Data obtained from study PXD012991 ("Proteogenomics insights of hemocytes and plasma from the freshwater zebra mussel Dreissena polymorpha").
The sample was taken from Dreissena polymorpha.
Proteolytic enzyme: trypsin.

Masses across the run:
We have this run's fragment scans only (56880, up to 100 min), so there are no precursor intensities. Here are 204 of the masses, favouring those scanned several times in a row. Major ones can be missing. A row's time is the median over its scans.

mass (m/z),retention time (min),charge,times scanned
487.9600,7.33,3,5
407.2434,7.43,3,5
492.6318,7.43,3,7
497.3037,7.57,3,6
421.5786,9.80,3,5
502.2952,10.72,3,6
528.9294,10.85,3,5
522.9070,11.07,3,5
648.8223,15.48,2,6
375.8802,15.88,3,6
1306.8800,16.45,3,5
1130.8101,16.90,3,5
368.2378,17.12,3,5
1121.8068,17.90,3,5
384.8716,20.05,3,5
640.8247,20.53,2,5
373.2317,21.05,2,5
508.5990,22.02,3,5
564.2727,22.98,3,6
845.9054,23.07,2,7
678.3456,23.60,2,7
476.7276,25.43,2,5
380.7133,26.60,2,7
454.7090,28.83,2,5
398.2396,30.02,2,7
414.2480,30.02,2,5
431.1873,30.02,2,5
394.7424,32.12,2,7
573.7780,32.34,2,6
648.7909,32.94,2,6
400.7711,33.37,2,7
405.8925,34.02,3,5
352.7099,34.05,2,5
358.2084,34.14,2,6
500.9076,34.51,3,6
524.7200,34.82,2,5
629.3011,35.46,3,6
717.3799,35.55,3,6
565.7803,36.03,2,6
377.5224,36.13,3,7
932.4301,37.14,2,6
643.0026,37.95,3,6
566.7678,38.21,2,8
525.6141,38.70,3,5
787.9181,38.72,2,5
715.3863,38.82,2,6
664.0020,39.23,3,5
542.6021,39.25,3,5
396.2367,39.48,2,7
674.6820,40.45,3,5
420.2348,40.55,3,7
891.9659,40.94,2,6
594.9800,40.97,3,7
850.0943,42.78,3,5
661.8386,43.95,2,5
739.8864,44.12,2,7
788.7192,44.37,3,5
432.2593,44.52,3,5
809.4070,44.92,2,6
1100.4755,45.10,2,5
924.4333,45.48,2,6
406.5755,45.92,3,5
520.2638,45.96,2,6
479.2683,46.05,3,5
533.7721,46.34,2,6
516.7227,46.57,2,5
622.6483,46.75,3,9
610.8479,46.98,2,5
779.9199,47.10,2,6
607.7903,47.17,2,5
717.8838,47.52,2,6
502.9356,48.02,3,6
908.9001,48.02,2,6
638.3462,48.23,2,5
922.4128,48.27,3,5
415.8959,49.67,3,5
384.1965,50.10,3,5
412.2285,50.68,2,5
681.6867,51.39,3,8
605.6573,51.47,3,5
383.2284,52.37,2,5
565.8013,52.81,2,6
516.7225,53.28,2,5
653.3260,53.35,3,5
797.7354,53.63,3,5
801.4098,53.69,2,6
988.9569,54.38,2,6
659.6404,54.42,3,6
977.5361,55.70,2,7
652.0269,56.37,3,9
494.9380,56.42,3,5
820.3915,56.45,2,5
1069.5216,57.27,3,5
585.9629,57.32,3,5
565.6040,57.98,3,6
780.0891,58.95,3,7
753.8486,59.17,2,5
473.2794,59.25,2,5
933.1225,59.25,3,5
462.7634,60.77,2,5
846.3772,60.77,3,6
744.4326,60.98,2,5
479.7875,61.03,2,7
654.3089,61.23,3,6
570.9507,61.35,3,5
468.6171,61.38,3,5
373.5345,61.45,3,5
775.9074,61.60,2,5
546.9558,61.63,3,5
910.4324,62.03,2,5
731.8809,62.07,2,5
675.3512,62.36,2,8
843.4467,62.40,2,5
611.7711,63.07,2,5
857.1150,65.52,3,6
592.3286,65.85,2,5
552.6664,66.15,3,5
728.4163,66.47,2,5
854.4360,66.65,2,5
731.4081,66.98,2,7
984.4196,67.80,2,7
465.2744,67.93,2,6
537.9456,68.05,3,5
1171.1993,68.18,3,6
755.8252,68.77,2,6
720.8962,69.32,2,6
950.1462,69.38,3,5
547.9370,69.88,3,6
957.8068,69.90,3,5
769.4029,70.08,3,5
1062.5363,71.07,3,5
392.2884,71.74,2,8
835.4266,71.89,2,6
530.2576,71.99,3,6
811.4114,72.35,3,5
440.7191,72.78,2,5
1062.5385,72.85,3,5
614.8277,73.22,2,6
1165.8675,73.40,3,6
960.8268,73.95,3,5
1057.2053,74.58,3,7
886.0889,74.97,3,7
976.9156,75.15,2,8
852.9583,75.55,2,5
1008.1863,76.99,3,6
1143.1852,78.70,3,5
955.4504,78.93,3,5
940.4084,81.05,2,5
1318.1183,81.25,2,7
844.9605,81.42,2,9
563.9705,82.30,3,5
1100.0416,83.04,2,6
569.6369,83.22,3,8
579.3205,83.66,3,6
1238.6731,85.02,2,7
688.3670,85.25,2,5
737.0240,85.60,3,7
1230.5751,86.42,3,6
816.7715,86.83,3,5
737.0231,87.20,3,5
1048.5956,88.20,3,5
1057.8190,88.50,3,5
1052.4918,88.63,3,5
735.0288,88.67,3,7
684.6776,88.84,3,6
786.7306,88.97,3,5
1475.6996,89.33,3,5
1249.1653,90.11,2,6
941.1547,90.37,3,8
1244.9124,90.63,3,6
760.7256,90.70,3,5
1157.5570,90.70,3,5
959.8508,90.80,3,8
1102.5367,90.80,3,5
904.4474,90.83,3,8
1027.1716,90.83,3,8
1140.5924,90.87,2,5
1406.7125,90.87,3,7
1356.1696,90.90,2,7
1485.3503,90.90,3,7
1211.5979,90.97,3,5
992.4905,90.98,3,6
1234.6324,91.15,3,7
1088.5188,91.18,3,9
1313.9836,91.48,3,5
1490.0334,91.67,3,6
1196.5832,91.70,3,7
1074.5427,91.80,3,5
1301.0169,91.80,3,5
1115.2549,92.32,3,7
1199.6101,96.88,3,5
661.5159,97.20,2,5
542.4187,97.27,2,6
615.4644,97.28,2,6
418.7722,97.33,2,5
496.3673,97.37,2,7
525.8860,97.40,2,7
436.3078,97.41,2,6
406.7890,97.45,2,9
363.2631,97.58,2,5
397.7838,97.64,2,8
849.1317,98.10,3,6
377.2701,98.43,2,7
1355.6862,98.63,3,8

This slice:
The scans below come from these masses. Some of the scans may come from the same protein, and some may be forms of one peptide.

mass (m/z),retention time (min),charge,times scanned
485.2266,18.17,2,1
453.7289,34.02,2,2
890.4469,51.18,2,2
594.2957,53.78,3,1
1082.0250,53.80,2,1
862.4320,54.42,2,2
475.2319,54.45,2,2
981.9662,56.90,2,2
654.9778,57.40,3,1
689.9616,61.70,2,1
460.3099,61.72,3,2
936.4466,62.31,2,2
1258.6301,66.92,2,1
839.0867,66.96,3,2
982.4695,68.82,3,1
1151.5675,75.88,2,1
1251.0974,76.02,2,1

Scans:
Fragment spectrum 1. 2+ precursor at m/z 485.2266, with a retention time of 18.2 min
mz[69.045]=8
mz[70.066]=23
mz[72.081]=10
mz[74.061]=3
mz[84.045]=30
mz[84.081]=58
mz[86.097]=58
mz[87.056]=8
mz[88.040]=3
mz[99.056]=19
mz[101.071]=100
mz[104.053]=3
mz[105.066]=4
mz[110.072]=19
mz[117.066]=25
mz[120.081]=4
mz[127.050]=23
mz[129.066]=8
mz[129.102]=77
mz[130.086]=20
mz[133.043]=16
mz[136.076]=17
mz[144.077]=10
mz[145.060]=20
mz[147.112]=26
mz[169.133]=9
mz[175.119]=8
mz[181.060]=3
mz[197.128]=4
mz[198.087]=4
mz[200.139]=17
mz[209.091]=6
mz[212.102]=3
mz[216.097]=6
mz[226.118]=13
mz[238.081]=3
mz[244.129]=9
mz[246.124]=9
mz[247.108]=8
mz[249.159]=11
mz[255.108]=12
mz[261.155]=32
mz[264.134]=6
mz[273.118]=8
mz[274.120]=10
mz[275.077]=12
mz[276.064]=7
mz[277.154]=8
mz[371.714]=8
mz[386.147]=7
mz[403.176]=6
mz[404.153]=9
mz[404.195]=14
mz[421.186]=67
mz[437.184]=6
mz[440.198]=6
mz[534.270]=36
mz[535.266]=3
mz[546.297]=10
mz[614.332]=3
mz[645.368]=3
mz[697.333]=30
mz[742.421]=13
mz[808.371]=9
Best hit: GSQYIC[+57.0215]NK (confidence 99%)
Ions assigned:
84.045,immonium Q-NH3
84.081,immonium K-NH3
86.097,immonium L/I
87.056,immonium N
101.071,immonium Q
117.066,a2+
127.050,b2-H2O+
129.102,y1-H2O+
130.086,y1-NH3+
133.043,immonium C(cam)
136.076,immonium Y
145.060,b2+
147.112,y1+
244.129,y2-NH3+
255.108,b3-H2O+
261.155,y2+
273.118,b3+
403.176,y3-H2O+
421.186,y3+
437.184,internal YIC[+57.0215]
534.270,y4+
697.333,y5+
808.371,y6-NH3+

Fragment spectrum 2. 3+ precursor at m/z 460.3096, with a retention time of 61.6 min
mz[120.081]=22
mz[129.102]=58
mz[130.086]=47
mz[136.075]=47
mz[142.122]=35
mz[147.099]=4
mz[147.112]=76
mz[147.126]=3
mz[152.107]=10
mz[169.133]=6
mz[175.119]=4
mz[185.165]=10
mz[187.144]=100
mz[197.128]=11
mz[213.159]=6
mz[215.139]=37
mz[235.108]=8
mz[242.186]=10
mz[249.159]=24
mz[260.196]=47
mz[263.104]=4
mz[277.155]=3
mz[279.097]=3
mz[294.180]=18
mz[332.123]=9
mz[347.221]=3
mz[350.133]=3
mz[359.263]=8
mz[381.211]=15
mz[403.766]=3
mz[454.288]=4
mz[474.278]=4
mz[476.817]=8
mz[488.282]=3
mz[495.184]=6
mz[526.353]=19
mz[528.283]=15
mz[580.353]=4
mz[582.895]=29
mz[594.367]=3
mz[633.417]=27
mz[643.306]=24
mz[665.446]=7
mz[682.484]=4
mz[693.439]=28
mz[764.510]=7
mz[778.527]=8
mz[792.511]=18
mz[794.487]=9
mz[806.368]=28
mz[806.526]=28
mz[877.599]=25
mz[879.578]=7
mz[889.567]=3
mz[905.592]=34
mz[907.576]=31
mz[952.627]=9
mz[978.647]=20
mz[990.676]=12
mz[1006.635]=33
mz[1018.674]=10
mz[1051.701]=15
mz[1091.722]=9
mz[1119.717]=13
Best hit: ITIVNRPLLVLK (confidence 99%)
Ions assigned:
129.102,y1-H2O+
130.086,y1-NH3+
147.112,y1+
185.165,internal IV-CO
187.144,a2+
197.128,b2-H2O+
213.159,internal IV
215.139,b2+
242.186,y2-H2O+
260.196,y2+
359.263,y3+
454.288,b8++
476.817,y8++
526.353,y9++
582.895,y10++
633.417,y11++
682.484,y6+
794.487,b7+
879.578,a8+
889.567,b8-H2O+
907.576,b8+
952.627,y8+
1051.701,y9+
1091.722,a10+
1119.717,b10+

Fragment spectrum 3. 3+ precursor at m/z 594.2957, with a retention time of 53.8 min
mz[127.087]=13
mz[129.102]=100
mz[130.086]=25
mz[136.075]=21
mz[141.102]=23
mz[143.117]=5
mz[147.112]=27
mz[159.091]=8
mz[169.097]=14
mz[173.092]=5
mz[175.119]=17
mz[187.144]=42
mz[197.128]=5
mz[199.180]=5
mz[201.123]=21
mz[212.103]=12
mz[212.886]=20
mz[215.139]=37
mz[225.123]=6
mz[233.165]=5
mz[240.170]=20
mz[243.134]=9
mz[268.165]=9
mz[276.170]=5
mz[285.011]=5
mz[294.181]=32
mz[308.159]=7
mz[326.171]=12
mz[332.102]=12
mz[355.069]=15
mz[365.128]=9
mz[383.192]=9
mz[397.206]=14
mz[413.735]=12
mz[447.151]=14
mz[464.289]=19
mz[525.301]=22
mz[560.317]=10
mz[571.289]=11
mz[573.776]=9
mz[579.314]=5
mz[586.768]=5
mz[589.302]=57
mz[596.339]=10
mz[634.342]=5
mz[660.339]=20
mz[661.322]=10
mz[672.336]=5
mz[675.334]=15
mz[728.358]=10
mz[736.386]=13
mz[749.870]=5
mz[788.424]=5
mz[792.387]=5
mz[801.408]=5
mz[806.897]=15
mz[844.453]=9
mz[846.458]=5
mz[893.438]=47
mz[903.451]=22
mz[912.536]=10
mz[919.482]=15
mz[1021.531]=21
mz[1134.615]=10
Best hit: APNGC[+57.0215]FLKGEQN[+0.9840]GLFK (confidence 98%)
Ions assigned:
129.102,y1-H2O+
130.086,y1-NH3+
141.102,a2+
147.112,y1+
169.097,b2+
276.170,y2-H2O+
294.181,y2+
332.102,internal NGC[+57.0215]
365.128,internal GC[+57.0215]F
464.289,y4+
579.314,y5+
749.870,y13++
806.897,y14++
893.438,y8+
1021.531,y9+
1134.615,y10+

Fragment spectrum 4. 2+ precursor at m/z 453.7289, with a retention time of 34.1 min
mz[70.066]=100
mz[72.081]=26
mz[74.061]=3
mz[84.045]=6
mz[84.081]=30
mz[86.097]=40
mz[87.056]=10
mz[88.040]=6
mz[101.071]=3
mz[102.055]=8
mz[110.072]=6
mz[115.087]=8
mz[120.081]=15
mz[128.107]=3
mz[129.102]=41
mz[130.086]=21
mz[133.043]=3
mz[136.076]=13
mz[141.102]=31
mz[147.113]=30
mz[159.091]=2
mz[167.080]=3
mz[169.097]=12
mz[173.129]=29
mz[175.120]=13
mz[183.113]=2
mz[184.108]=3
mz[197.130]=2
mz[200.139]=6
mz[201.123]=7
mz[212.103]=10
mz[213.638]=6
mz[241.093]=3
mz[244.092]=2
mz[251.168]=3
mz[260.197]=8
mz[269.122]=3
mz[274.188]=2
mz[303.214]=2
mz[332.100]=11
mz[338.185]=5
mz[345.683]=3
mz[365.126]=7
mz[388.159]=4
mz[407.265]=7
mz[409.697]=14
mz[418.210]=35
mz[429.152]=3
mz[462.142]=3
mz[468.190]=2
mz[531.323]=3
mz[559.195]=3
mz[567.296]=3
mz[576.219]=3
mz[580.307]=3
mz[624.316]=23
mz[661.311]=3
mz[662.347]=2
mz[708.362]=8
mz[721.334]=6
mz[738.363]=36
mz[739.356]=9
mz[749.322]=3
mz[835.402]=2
Compared with scan 3, the neutral mass is about 874.42 Da lighter. The peaks in common include that scan's b2+ and y1+. Shifted by that mass: that scan's y10+ to 260.197 (y2+ here).
Best hit: APNGC[+57.0215]FLK (confidence 99%)
Ions assigned:
70.066,immonium P
84.081,immonium K-NH3
86.097,immonium L/I
87.056,immonium N
120.081,immonium F
129.102,y1-H2O+
130.086,y1-NH3+
133.043,immonium C(cam)
141.102,a2+
147.113,y1+
169.097,b2+
184.108,internal PN-CO
212.103,internal PN
260.197,y2+
269.122,internal PNG
332.100,internal NGC[+57.0215]
365.126,internal GC[+57.0215]F
407.265,y3+
409.697,y7-NH3++
418.210,y7++
429.152,internal PNGC[+57.0215]
567.296,y4+
576.219,internal PNGC[+57.0215]F
624.316,y5+
721.334,y6-NH3+
738.363,y6+

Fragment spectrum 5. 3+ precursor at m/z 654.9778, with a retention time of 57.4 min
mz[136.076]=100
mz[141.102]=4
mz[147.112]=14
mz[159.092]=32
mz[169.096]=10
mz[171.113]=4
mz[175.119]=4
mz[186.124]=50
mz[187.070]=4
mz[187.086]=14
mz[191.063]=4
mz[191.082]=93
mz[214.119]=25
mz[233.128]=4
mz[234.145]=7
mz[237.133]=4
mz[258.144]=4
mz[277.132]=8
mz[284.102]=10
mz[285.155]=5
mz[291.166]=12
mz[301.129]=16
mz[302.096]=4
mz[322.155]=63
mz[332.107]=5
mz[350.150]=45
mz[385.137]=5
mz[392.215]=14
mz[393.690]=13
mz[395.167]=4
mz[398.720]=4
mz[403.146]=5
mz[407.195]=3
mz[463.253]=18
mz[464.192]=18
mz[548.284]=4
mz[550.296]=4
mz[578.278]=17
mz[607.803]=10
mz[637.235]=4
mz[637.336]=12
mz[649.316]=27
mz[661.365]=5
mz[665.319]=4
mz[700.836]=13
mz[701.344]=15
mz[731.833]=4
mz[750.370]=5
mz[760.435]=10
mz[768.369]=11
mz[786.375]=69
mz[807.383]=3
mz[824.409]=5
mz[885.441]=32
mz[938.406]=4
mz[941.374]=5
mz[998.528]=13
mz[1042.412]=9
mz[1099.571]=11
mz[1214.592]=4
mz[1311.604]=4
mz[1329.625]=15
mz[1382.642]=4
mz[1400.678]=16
Best hit: YWNVADDTLVHADATGSK (confidence 99%)
Ions assigned:
136.076,immonium Y
147.112,y1+
159.092,immonium W
171.113,internal VA
186.124,internal NV-CO
187.070,internal AD
214.119,internal NV
234.145,y2+
237.133,internal VH
285.155,internal NVA
291.166,y3+
301.129,internal WN
302.096,internal ADD
322.155,a2+
332.107,internal DDT
350.150,b2+
392.215,y4+
393.690,y8++
395.167,internal HADA
403.146,internal ADDT
463.253,y5+
464.192,b3+
550.296,y11++
578.278,y6+
607.803,y12++
649.316,y7+
665.319,y13++
700.836,y14++
701.344,y14++ isotope
750.370,y15++
768.369,y8-H2O+
786.375,y8+
807.383,y16++
885.441,y9+
998.528,y10+
1099.571,y11+
1214.592,y12+
1311.604,y13-H2O+
1329.625,y13+
1382.642,y14-H2O+
1400.678,y14+

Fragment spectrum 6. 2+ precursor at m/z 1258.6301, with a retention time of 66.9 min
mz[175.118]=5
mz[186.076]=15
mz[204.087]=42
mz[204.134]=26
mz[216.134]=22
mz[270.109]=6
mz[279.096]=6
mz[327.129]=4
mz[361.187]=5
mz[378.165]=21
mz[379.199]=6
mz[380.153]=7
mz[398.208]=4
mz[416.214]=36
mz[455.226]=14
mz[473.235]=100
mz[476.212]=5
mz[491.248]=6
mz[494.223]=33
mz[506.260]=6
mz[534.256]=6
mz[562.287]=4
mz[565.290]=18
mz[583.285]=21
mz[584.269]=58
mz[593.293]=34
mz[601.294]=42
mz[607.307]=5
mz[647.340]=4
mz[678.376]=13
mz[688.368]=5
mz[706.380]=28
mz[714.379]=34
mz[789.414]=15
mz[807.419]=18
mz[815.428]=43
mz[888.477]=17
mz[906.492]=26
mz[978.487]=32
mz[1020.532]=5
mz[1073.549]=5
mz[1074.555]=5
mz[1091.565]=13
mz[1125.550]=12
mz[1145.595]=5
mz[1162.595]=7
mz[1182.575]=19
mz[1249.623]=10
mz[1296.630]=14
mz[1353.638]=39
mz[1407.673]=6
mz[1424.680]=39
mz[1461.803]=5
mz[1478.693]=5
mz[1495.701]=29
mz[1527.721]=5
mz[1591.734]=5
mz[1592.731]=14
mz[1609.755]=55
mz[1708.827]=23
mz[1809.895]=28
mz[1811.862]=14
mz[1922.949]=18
Best hit: SKYDVLTVNAAGNGFYTIQGPDGK selected as M+1 (confidence 99%)
Ions assigned:
204.134,y2+
216.134,b2+
270.109,internal GPD
279.096,internal YD
327.129,internal GPDG
361.187,b3-H2O+
378.165,internal YDV
379.199,b3+
398.208,y4-H2O+
416.214,y4+
455.226,y5-H2O+
473.235,y5+
476.212,b4-H2O+
491.248,internal YDVL
494.223,b4+
506.260,internal KYDV
583.285,y6-H2O+
584.269,y6-NH3+
593.293,b5+
601.294,y6+
678.376,a6+
688.368,b6-H2O+
706.380,b6+
714.379,y7+
789.414,b7-H2O+
807.419,b7+
815.428,y8+
888.477,b8-H2O+
906.492,b8+
978.487,y9+
1020.532,b9+
1073.549,b10-H2O+
1074.555,b10-NH3+
1091.565,b10+
1125.550,y10+
1145.595,b11-NH3+
1162.595,b11+
1182.575,y11+
1249.623,parent-NH3++
1296.630,y12+
1353.638,y13+
1407.673,y14-NH3+
1424.680,y14+
1478.693,y15-NH3+
1495.701,y15+
1591.734,y16-H2O+
1592.731,y16-NH3+
1609.755,y16+
1708.827,y17+
1809.895,y18+
1922.949,y19+

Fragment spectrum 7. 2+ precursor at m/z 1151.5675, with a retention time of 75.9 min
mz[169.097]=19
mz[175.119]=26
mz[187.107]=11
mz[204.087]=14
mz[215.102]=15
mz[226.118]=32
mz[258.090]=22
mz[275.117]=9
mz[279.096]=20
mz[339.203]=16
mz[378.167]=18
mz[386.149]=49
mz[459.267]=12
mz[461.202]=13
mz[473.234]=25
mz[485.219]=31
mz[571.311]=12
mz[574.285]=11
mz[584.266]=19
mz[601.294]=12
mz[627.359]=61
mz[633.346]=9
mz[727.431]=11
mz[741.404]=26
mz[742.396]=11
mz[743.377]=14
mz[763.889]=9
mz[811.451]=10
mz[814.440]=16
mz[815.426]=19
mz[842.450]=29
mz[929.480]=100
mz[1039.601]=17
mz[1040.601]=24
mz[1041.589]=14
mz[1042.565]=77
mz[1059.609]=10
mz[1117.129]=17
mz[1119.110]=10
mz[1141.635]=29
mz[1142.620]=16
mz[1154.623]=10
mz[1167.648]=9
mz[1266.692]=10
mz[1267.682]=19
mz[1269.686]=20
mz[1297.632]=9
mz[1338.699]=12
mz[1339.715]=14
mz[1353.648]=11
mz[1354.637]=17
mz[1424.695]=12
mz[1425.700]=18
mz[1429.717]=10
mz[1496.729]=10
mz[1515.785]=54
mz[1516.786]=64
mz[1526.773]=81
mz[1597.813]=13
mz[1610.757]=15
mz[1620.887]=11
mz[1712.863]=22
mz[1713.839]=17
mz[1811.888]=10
Best hit: YDVLTVNAAGNGFYTIQGPDGK selected as M+2 (confidence 55%) or YDVLTVN[+0.9840]AAGNGFYTIQGPDGK selected as M+1 (confidence 30%) or YDVLTVNAAGN[+0.9840]GFYTIQGPDGK selected as M+1 (confidence 5%)
Ions assigned under the best match:
187.107,y2-NH3+
279.096,b2+
378.167,b3+
473.234,y5+
574.285,b5-H2O+
584.266,y6-NH3+
601.294,y6+
815.426,y8+
929.480,b9-H2O+
1353.648,y13+
1424.695,y14+
1425.700,y14+ isotope

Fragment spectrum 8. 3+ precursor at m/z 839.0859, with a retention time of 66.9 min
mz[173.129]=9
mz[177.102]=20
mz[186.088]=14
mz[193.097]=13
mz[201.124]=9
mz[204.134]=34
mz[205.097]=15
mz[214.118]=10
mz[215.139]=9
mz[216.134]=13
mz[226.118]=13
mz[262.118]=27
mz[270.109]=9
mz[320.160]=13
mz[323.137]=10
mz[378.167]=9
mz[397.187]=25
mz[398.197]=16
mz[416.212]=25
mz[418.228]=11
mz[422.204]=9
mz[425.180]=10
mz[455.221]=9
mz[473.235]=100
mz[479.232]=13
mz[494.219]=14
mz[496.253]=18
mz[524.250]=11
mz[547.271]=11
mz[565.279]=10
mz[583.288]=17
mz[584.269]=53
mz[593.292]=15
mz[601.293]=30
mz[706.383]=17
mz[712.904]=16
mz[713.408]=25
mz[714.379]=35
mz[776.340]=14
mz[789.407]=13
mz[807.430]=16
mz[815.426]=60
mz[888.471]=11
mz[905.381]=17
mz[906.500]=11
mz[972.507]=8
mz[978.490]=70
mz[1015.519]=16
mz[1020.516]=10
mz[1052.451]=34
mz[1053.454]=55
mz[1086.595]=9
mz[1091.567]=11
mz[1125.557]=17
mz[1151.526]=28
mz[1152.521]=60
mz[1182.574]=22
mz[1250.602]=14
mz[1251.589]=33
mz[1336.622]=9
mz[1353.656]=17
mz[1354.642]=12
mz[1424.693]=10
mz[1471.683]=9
Best hit: SKYDVLTVNAAGNGFYTIQGPDGK (confidence 99%)
Ions assigned:
173.129,internal TV-CO
186.088,internal NA
201.124,internal TV
204.134,y2+
214.118,internal VN
215.139,internal LT
216.134,b2+
270.109,internal GPD
378.167,internal YDV
398.197,y4-H2O+
416.212,y4+
455.221,y5-H2O+
473.235,y5+
494.219,b4+
583.288,y6-H2O+
584.269,y6-NH3+
593.292,b5+
601.293,y6+
706.383,b6+
714.379,y7+
789.407,b7-H2O+
807.430,b7+
815.426,y8+
888.471,b8-H2O+
906.500,b8+
978.490,y9+
1020.516,b9+
1091.567,b10+
1125.557,y10+
1182.574,y11+
1336.622,y13-NH3+
1353.656,y13+
1424.693,y14+
Likely interfering peptide: GFGYVVFENDEAAEK (2+), giving b2+ 205.097, b3+ 262.118, y4+ 418.228, b4+ 425.180, b5+ 524.250, y5+ 547.271, y7+ 776.340, y8+ 905.381, y9+ 1052.451, y10+ 1151.526

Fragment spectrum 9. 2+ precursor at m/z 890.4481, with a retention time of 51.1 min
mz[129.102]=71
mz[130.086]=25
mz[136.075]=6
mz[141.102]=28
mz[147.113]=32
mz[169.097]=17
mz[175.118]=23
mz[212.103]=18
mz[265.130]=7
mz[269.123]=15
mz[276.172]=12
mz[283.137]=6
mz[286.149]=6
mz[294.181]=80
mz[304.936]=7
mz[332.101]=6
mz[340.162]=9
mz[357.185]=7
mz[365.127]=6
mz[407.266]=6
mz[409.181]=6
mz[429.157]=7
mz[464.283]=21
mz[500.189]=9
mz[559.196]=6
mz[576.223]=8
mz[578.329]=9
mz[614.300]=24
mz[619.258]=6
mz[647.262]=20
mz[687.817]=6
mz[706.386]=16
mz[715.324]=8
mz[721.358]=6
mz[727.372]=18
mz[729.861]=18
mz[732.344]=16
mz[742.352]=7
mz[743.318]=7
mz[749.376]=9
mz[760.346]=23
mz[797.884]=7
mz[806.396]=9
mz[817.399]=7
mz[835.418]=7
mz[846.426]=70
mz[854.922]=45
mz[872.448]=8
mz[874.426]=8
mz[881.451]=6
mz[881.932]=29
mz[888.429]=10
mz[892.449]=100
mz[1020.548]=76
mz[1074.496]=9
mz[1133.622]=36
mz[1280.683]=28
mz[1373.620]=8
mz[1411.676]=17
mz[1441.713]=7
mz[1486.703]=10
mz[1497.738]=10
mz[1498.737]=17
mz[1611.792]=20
Compared with scan 3, the neutral mass is about 0.98 Da lighter. Shared peaks include scan 3's b2+, y1+, y2+ and y4+. Shifted by that mass, divided by the ion's charge: scan 3's y5+ to 578.329, y8+ to 892.449, y9+ to 1020.548, y10+ to 1133.622, y13++ to 749.376.
Best hit: APNGC[+57.0215]FLKGEQNGLFK (confidence 99%)
Ions assigned:
129.102,y1-H2O+
130.086,y1-NH3+
141.102,a2+
147.113,y1+
169.097,b2+
212.103,internal PN
265.130,b3-H2O+
269.123,internal PNG
276.172,y2-H2O+
283.137,b3+
294.181,y2+
332.101,internal NGC[+57.0215]
340.162,b4+
365.127,internal GC[+57.0215]F
407.266,y3+
464.283,y4+
500.189,b5+
576.223,internal PNGC[+57.0215]F
578.329,y5+
647.262,b6+
706.386,y6+
732.344,a7+
743.318,b7-NH3+
749.376,y13++
760.346,b7+
797.884,y14-NH3++
806.396,y14++
817.399,b15++
835.418,y7+
846.426,y15-NH3++
854.922,y15++
874.426,y8-H2O+
881.451,parent-H2O++
881.932,parent-NH3++
888.429,b8+
892.449,y8+
1020.548,y9+
1074.496,b10+
1133.622,y10+
1280.683,y11+
1373.620,b13+
1486.703,b14+
1497.738,y13+
1498.737,y13+ isotope
1611.792,y14+

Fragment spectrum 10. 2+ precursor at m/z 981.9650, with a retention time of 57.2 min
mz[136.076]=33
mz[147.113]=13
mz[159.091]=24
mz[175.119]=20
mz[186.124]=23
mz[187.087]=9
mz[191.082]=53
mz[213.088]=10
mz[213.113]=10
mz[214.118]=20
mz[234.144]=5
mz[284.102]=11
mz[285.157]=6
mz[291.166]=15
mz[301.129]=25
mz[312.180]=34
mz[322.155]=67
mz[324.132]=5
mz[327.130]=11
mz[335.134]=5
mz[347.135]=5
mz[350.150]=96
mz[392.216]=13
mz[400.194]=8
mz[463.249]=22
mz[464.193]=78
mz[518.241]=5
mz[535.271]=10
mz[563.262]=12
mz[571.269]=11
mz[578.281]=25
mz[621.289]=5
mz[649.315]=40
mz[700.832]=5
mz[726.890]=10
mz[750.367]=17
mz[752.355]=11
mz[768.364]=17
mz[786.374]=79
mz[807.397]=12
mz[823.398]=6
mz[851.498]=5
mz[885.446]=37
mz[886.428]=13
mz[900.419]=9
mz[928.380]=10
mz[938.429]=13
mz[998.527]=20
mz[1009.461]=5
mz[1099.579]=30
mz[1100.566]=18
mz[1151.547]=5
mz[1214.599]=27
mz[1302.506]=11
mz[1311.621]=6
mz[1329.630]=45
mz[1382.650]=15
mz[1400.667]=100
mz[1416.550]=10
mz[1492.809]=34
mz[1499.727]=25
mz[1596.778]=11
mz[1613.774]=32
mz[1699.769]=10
The same neutral mass as scan 5, in a different charge state and at about the same time. Recurring here: that scan's y10+, y11+, y12+, y13+, y14+, y14++, y15++ and y16++.
Best hit: YWNVADDTLVHADATGSK (confidence 99%)
Ions assigned:
136.076,immonium Y
147.113,y1+
159.091,immonium W
186.124,internal NV-CO
214.118,internal NV
234.144,y2+
285.157,internal NVA
291.166,y3+
301.129,internal WN
322.155,a2+
324.132,internal HAD
350.150,b2+
392.216,y4+
463.249,y5+
464.193,b3+
535.271,a4+
563.262,b4+
578.281,y6+
649.315,y7+
700.832,y14++
750.367,y15++
768.364,y8-H2O+
786.374,y8+
807.397,y16++
885.446,y9+
900.419,y17++
998.527,y10+
1099.579,y11+
1214.599,y12+
1311.621,y13-H2O+
1329.630,y13+
1382.650,y14-H2O+
1400.667,y14+
1499.727,y15+
1596.778,y16-NH3+
1613.774,y16+

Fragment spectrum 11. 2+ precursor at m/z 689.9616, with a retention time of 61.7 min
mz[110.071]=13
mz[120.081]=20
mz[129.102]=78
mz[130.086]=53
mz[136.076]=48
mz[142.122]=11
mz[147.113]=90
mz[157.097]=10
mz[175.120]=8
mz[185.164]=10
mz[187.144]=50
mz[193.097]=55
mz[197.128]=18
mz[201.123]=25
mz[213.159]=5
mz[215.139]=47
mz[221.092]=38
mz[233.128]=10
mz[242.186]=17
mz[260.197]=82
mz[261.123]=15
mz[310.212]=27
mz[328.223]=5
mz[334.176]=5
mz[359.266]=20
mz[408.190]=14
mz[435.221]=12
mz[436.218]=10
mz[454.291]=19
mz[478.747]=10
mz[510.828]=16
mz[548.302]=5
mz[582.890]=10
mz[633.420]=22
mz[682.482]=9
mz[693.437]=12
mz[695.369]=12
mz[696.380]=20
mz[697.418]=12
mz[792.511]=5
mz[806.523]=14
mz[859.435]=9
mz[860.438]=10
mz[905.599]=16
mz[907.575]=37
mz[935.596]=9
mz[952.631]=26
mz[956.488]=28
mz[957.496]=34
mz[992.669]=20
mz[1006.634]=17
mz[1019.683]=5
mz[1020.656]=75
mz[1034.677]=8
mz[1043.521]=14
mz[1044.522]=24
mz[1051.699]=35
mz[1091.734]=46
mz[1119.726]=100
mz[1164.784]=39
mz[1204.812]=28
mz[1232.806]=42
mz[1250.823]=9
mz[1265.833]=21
The same neutral mass as scan 2, in a different charge state and at about the same time. Shared peaks include that scan's y1+, y2+, y3+, y6+, y8+, y9+, y10++ and y11++.
Best hit: ITIVNRPLLVLK (confidence 99%)
Ions assigned:
129.102,y1-H2O+
130.086,y1-NH3+
147.113,y1+
185.164,internal IV-CO
187.144,a2+
197.128,b2-H2O+
213.159,internal IV
215.139,b2+
242.186,y2-H2O+
260.197,y2+
310.212,b3-H2O+
328.223,b3+
359.266,y3+
454.291,b8++
510.828,b9++
582.890,y10++
633.420,y11++
682.482,y6+
907.575,b8+
935.596,y8-NH3+
952.631,y8+
1020.656,b9+
1034.677,y9-NH3+
1051.699,y9+
1091.734,a10+
1119.726,b10+
1164.784,y10+
1204.812,a11+
1232.806,b11+
1265.833,y11+

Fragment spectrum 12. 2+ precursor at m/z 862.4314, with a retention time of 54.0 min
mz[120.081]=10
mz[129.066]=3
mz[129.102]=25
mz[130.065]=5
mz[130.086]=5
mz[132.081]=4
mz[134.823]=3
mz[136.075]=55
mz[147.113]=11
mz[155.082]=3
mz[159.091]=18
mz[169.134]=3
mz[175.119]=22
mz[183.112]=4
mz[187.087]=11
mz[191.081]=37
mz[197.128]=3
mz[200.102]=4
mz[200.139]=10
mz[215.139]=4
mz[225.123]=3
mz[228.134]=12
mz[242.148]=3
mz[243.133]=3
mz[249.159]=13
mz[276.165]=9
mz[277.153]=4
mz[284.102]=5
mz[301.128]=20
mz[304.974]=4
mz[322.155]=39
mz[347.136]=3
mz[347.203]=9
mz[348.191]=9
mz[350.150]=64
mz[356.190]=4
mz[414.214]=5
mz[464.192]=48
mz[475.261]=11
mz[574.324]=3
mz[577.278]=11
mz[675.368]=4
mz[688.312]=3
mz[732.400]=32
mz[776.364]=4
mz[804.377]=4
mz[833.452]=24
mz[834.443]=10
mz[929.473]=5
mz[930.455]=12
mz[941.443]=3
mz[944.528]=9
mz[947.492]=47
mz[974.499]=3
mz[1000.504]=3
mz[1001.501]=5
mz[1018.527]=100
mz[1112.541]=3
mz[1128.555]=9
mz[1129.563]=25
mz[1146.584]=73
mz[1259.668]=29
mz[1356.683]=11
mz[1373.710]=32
Best hit: YWNLQANTGTVQATR selected as M+1 (confidence 99%)
Ions assigned:
136.075,immonium Y
159.091,immonium W
175.119,y1+
200.102,internal QA
200.139,internal NL-CO
228.134,internal NL
242.148,internal LQ
276.165,y2+
301.128,internal WN
322.155,a2+
347.203,y3+
350.150,b2+
356.190,internal NLQ
414.214,internal WNL
464.192,b3+
475.261,y4+
574.324,y5+
577.278,b4+
688.312,b5-NH3+
732.400,y7+
776.364,b6+
833.452,y8+
929.473,y9-H2O+
930.455,y9-NH3+
947.492,y9+
1001.501,y10-NH3+
1018.527,y10+
1129.563,y11-NH3+
1146.584,y11+
1259.668,y12+
1356.683,y13-NH3+
1373.710,y13+

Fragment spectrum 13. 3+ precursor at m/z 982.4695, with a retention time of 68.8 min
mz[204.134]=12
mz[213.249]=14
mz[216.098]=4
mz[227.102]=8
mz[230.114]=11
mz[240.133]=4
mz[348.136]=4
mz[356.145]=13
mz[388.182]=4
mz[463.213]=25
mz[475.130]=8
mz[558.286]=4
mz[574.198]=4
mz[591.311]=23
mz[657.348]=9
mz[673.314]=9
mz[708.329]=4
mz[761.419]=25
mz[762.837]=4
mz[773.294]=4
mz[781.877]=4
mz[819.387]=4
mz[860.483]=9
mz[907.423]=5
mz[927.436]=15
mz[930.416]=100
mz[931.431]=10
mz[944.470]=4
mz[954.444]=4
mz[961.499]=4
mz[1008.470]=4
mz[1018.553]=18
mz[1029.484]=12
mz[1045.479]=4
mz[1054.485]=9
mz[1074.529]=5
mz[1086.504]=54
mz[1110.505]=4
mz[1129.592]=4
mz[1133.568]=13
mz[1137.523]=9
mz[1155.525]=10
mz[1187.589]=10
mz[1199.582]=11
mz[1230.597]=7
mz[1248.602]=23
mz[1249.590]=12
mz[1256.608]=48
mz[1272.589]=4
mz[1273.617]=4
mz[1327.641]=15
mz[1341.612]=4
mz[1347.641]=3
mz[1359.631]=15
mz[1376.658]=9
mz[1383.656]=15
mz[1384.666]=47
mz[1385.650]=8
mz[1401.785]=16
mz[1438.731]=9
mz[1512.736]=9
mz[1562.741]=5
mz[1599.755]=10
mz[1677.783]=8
Best hit: AETQKDSFFTIDWQDDGTVGIKGSDGK (confidence 99%)
Ions assigned:
204.134,y2+
388.182,y4-H2O+
463.213,y5+
558.286,b5+
591.311,y6+
673.314,b6+
761.419,y8+
781.877,y15++
860.483,y9+
907.423,b8+
1018.553,y11+
1054.485,b9+
1133.568,y12+
1137.523,b10-H2O+
1155.525,b10+
1230.597,y13-H2O+
1248.602,y13+
1249.590,y23-H2O++
1359.631,y14-NH3+
1376.658,y14+
1383.656,b12+
1562.741,y15+
1677.783,y16+

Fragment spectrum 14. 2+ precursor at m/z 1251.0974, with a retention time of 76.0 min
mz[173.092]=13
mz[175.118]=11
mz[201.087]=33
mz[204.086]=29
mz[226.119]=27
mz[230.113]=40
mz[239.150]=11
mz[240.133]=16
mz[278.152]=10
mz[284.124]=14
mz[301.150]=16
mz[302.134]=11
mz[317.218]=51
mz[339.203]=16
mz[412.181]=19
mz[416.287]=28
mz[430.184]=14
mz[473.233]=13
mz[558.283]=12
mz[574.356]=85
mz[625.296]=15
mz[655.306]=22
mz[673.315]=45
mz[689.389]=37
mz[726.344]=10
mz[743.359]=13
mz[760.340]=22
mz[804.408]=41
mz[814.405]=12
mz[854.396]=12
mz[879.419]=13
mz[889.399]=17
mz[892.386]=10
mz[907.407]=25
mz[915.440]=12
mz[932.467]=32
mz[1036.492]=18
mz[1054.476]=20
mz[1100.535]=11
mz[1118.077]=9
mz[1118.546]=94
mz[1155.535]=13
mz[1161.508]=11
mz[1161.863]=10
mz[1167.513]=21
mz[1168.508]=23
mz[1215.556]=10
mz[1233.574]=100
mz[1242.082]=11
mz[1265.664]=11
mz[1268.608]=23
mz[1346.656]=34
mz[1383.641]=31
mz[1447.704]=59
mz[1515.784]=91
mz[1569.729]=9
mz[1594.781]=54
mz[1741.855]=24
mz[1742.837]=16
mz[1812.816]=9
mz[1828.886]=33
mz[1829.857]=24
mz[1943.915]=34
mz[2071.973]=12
Against scan 13, the neutral mass is about 444.21 Da lighter. Shared peaks include that scan's b5+, b6+, b8+, b9+, b10+ and b12+. Shifted by that mass: scan 13's y8+ to 317.218 (y3+ here), y9+ to 416.287 (y4+ here), y11+ to 574.356 (y6+ here), y13+ to 804.408 (y8+ here), y14+ to 932.467 (y9+ here).
Best hit: AETQKDSFFTIDWQDDGTVGIK (confidence 99%)
Ions assigned:
173.092,a2+
201.087,b2+
230.113,internal TQ
284.124,b3-H2O+
302.134,b3+
317.218,y3+
412.181,b4-H2O+
416.287,y4+
473.233,internal TQKD
558.283,b5+
574.356,y6+
655.306,b6-H2O+
673.315,b6+
689.389,y7+
760.340,b7+
804.408,y8+
879.419,a8+
889.399,b8-H2O+
907.407,b8+
915.440,y9-NH3+
932.467,y9+
1036.492,y18++
1054.476,b9+
1100.535,y19++
1118.546,y10+
1155.535,b10+
1215.556,y21++
1233.574,y11+
1242.082,parent-H2O++
1268.608,b11+
1346.656,y12+
1383.641,b12+
1447.704,y13+
1569.729,b13+
1594.781,y14+
1741.855,y15+
1812.816,b15+
1828.886,y16+
1943.915,y17+
2071.973,y18+

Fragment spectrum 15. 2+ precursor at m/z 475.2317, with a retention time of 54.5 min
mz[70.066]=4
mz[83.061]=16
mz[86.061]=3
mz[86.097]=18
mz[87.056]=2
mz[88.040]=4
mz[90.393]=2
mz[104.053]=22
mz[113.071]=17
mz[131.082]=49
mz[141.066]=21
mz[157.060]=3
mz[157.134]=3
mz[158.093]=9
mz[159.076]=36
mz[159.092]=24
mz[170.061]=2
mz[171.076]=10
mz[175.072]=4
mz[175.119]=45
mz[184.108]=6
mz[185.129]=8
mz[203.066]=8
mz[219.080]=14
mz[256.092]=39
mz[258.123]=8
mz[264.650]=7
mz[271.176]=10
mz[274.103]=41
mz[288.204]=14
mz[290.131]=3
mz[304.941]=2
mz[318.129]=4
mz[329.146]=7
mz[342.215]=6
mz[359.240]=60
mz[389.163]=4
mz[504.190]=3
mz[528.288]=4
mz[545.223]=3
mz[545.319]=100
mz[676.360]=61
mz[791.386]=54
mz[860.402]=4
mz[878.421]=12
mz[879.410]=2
Best hit: ASDMWALR (confidence 99%)
Ions assigned:
86.097,immonium L/I
88.040,immonium D
104.053,immonium M
131.082,a2+
141.066,b2-H2O+
157.134,internal AL-CO
158.093,y1-NH3+
159.076,b2+
159.092,immonium W
175.072,internal SD-CO
175.119,y1+
185.129,internal AL
203.066,internal SD
256.092,b3-H2O+
258.123,internal WA
264.650,y4-NH3++
271.176,y2-NH3+
274.103,b3+
288.204,y2+
290.131,internal MW-CO
318.129,internal MW
342.215,y3-NH3+
359.240,y3+
389.163,internal MWA
504.190,internal DMWA
528.288,y4-NH3+
545.319,y4+
676.360,y5+
791.386,y6+
860.402,y7-H2O+
878.421,y7+

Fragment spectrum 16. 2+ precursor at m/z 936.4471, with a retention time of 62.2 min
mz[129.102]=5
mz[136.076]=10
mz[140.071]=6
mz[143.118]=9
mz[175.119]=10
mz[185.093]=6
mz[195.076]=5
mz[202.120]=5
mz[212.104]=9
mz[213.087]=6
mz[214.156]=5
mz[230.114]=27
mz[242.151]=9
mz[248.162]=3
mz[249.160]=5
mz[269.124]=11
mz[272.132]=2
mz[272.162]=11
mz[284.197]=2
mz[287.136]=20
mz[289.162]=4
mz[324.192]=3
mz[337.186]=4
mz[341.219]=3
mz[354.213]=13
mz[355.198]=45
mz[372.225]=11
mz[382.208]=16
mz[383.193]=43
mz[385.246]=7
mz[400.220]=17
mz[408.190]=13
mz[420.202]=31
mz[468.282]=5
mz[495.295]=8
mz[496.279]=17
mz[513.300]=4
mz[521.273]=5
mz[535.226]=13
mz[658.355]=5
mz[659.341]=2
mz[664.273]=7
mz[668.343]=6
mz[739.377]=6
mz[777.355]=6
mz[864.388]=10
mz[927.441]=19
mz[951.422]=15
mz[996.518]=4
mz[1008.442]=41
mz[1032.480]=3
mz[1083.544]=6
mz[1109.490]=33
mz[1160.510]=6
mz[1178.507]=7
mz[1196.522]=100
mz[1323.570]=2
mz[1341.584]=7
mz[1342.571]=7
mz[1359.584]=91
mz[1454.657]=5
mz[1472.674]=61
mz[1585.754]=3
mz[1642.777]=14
Best hit: QTGILYSTGSSLEDMNR (confidence 99%)
Ions assigned:
136.076,immonium Y
175.119,y1+
202.120,a2+
212.104,b2-H2O+
213.087,b2-NH3+
230.114,b2+
269.124,b3-H2O+
272.162,internal TGI
284.197,internal GIL
287.136,b3+
289.162,y2+
372.225,a4+
382.208,b4-H2O+
383.193,b4-NH3+
385.246,internal TGIL
400.220,b4+
420.202,y3+
495.295,b5-H2O+
496.279,b5-NH3+
513.300,b5+
535.226,y4+
658.355,b6-H2O+
659.341,b6-NH3+
664.273,y5+
777.355,y6+
864.388,y7+
927.441,parent-H2O++
951.422,y8+
1008.442,y9+
1109.490,y10+
1178.507,y11-H2O+
1196.522,y11+
1341.584,y12-H2O+
1342.571,y12-NH3+
1359.584,y12+
1454.657,y13-H2O+
1472.674,y13+
1585.754,y14+
1642.777,y15+

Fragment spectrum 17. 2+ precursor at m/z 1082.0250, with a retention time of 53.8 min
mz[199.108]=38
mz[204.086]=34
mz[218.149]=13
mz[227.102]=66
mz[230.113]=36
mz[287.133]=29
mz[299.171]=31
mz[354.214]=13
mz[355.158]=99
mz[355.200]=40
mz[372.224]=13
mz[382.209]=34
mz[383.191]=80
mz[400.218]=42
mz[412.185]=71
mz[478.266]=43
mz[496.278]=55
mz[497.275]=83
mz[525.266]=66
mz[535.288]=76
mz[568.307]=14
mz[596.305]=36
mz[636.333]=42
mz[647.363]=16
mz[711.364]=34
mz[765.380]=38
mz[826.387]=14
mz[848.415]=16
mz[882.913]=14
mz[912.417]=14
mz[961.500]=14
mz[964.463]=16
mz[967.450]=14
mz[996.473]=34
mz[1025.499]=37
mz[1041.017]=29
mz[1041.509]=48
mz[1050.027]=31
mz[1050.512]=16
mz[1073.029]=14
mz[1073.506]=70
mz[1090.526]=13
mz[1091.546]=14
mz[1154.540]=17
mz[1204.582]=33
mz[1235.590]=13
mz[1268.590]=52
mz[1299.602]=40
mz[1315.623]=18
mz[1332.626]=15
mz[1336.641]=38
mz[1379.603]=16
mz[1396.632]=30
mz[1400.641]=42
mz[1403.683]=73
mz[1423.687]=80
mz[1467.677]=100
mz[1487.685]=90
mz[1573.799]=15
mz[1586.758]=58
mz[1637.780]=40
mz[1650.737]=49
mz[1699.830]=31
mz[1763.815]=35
Against scan 16, the neutral mass is about 291.16 Da heavier. Recurring here: scan 16's b2+, b3+ and b4+. Moved by the same mass: scan 16's y3+ to 711.364 (y5+ here), y4+ to 826.387 (y6+ here), y9+ to 1299.602 (y11+ here), y10+ to 1400.641 (y12+ here), y11+ to 1487.685 (y13+ here).
Best hit: QTGILYSTGSSLEDM[+15.9949]NRFK (confidence 99%)
Ions assigned:
230.113,b2+
287.133,b3+
372.224,a4+
382.209,b4-H2O+
383.191,b4-NH3+
400.218,b4+
496.278,b5-NH3+
647.363,y5-CH4SO+
711.364,y5+
826.387,y6+
1050.027,parent-CH4SO++
1050.512,y8-H2O+
1073.029,parent-H2O++
1073.506,parent-NH3++
1091.546,y9-CH4SO+
1235.590,y11-CH4SO+
1299.602,y11+
1336.641,y12-CH4SO+
1400.641,y12+
1487.685,y13+
1650.737,y14+
1699.830,y15-CH4SO+
1763.815,y15+

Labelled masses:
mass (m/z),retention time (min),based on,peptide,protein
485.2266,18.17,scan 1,GSQYIC[+57.0215]NK,Fascin (A0A9D4LMM8)
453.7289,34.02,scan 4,APNGC[+57.0215]FLK,Fascin (A0A9D4LMM8)
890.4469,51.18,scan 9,APNGC[+57.0215]FLKGEQNGLFK,Fascin (A0A9D4LMM8)
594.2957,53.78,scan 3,APNGC[+57.0215]FLKGEQN[+0.9840]GLFK,Fascin (A0A9D4LMM8)
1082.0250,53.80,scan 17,QTGILYSTGSSLEDM[+15.9949]NRFK,Fascin (A0A9D4LMM8)
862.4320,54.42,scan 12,YWNLQANTGTVQATR selected as M+1,Fascin (A0A9D4LMM8)
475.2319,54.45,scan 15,ASDMWALR,Fascin (A0A9D4LMM8)
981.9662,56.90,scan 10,YWNVADDTLVHADATGSK,Fascin (A0A9D4LMM8)
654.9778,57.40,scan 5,YWNVADDTLVHADATGSK,Fascin (A0A9D4LMM8)
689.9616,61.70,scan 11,ITIVNRPLLVLK,Fascin (A0A9D4LMM8)
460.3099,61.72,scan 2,ITIVNRPLLVLK,Fascin (A0A9D4LMM8)
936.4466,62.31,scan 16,QTGILYSTGSSLEDMNR,Fascin (A0A9D4LMM8)
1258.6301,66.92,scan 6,SKYDVLTVNAAGNGFYTIQGPDGK selected as M+1,Fascin (A0A9D4LMM8)
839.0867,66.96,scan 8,SKYDVLTVNAAGNGFYTIQGPDGK,Fascin (A0A9D4LMM8)
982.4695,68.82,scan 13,AETQKDSFFTIDWQDDGTVGIKGSDGK,Fascin (A0A9D4LMM8)
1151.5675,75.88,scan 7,YDVLTVNAAGNGFYTIQGPDGK selected as M+2 (uncertain),Fascin (A0A9D4LMM8)
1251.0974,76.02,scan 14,AETQKDSFFTIDWQDDGTVGIK,Fascin (A0A9D4LMM8)

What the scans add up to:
- Scans 1, 2, 3, 4, 5, 6, 7, 8, 9, 10, 11, 12, 13, 14, 15, 16 and 17: 13 peptides of Fascin (DPMN_023724, A0A9D4LMM8). These scans cover residues 301-308, 314-355, 361-391, 401-450 and 465-480 of its 494 residues.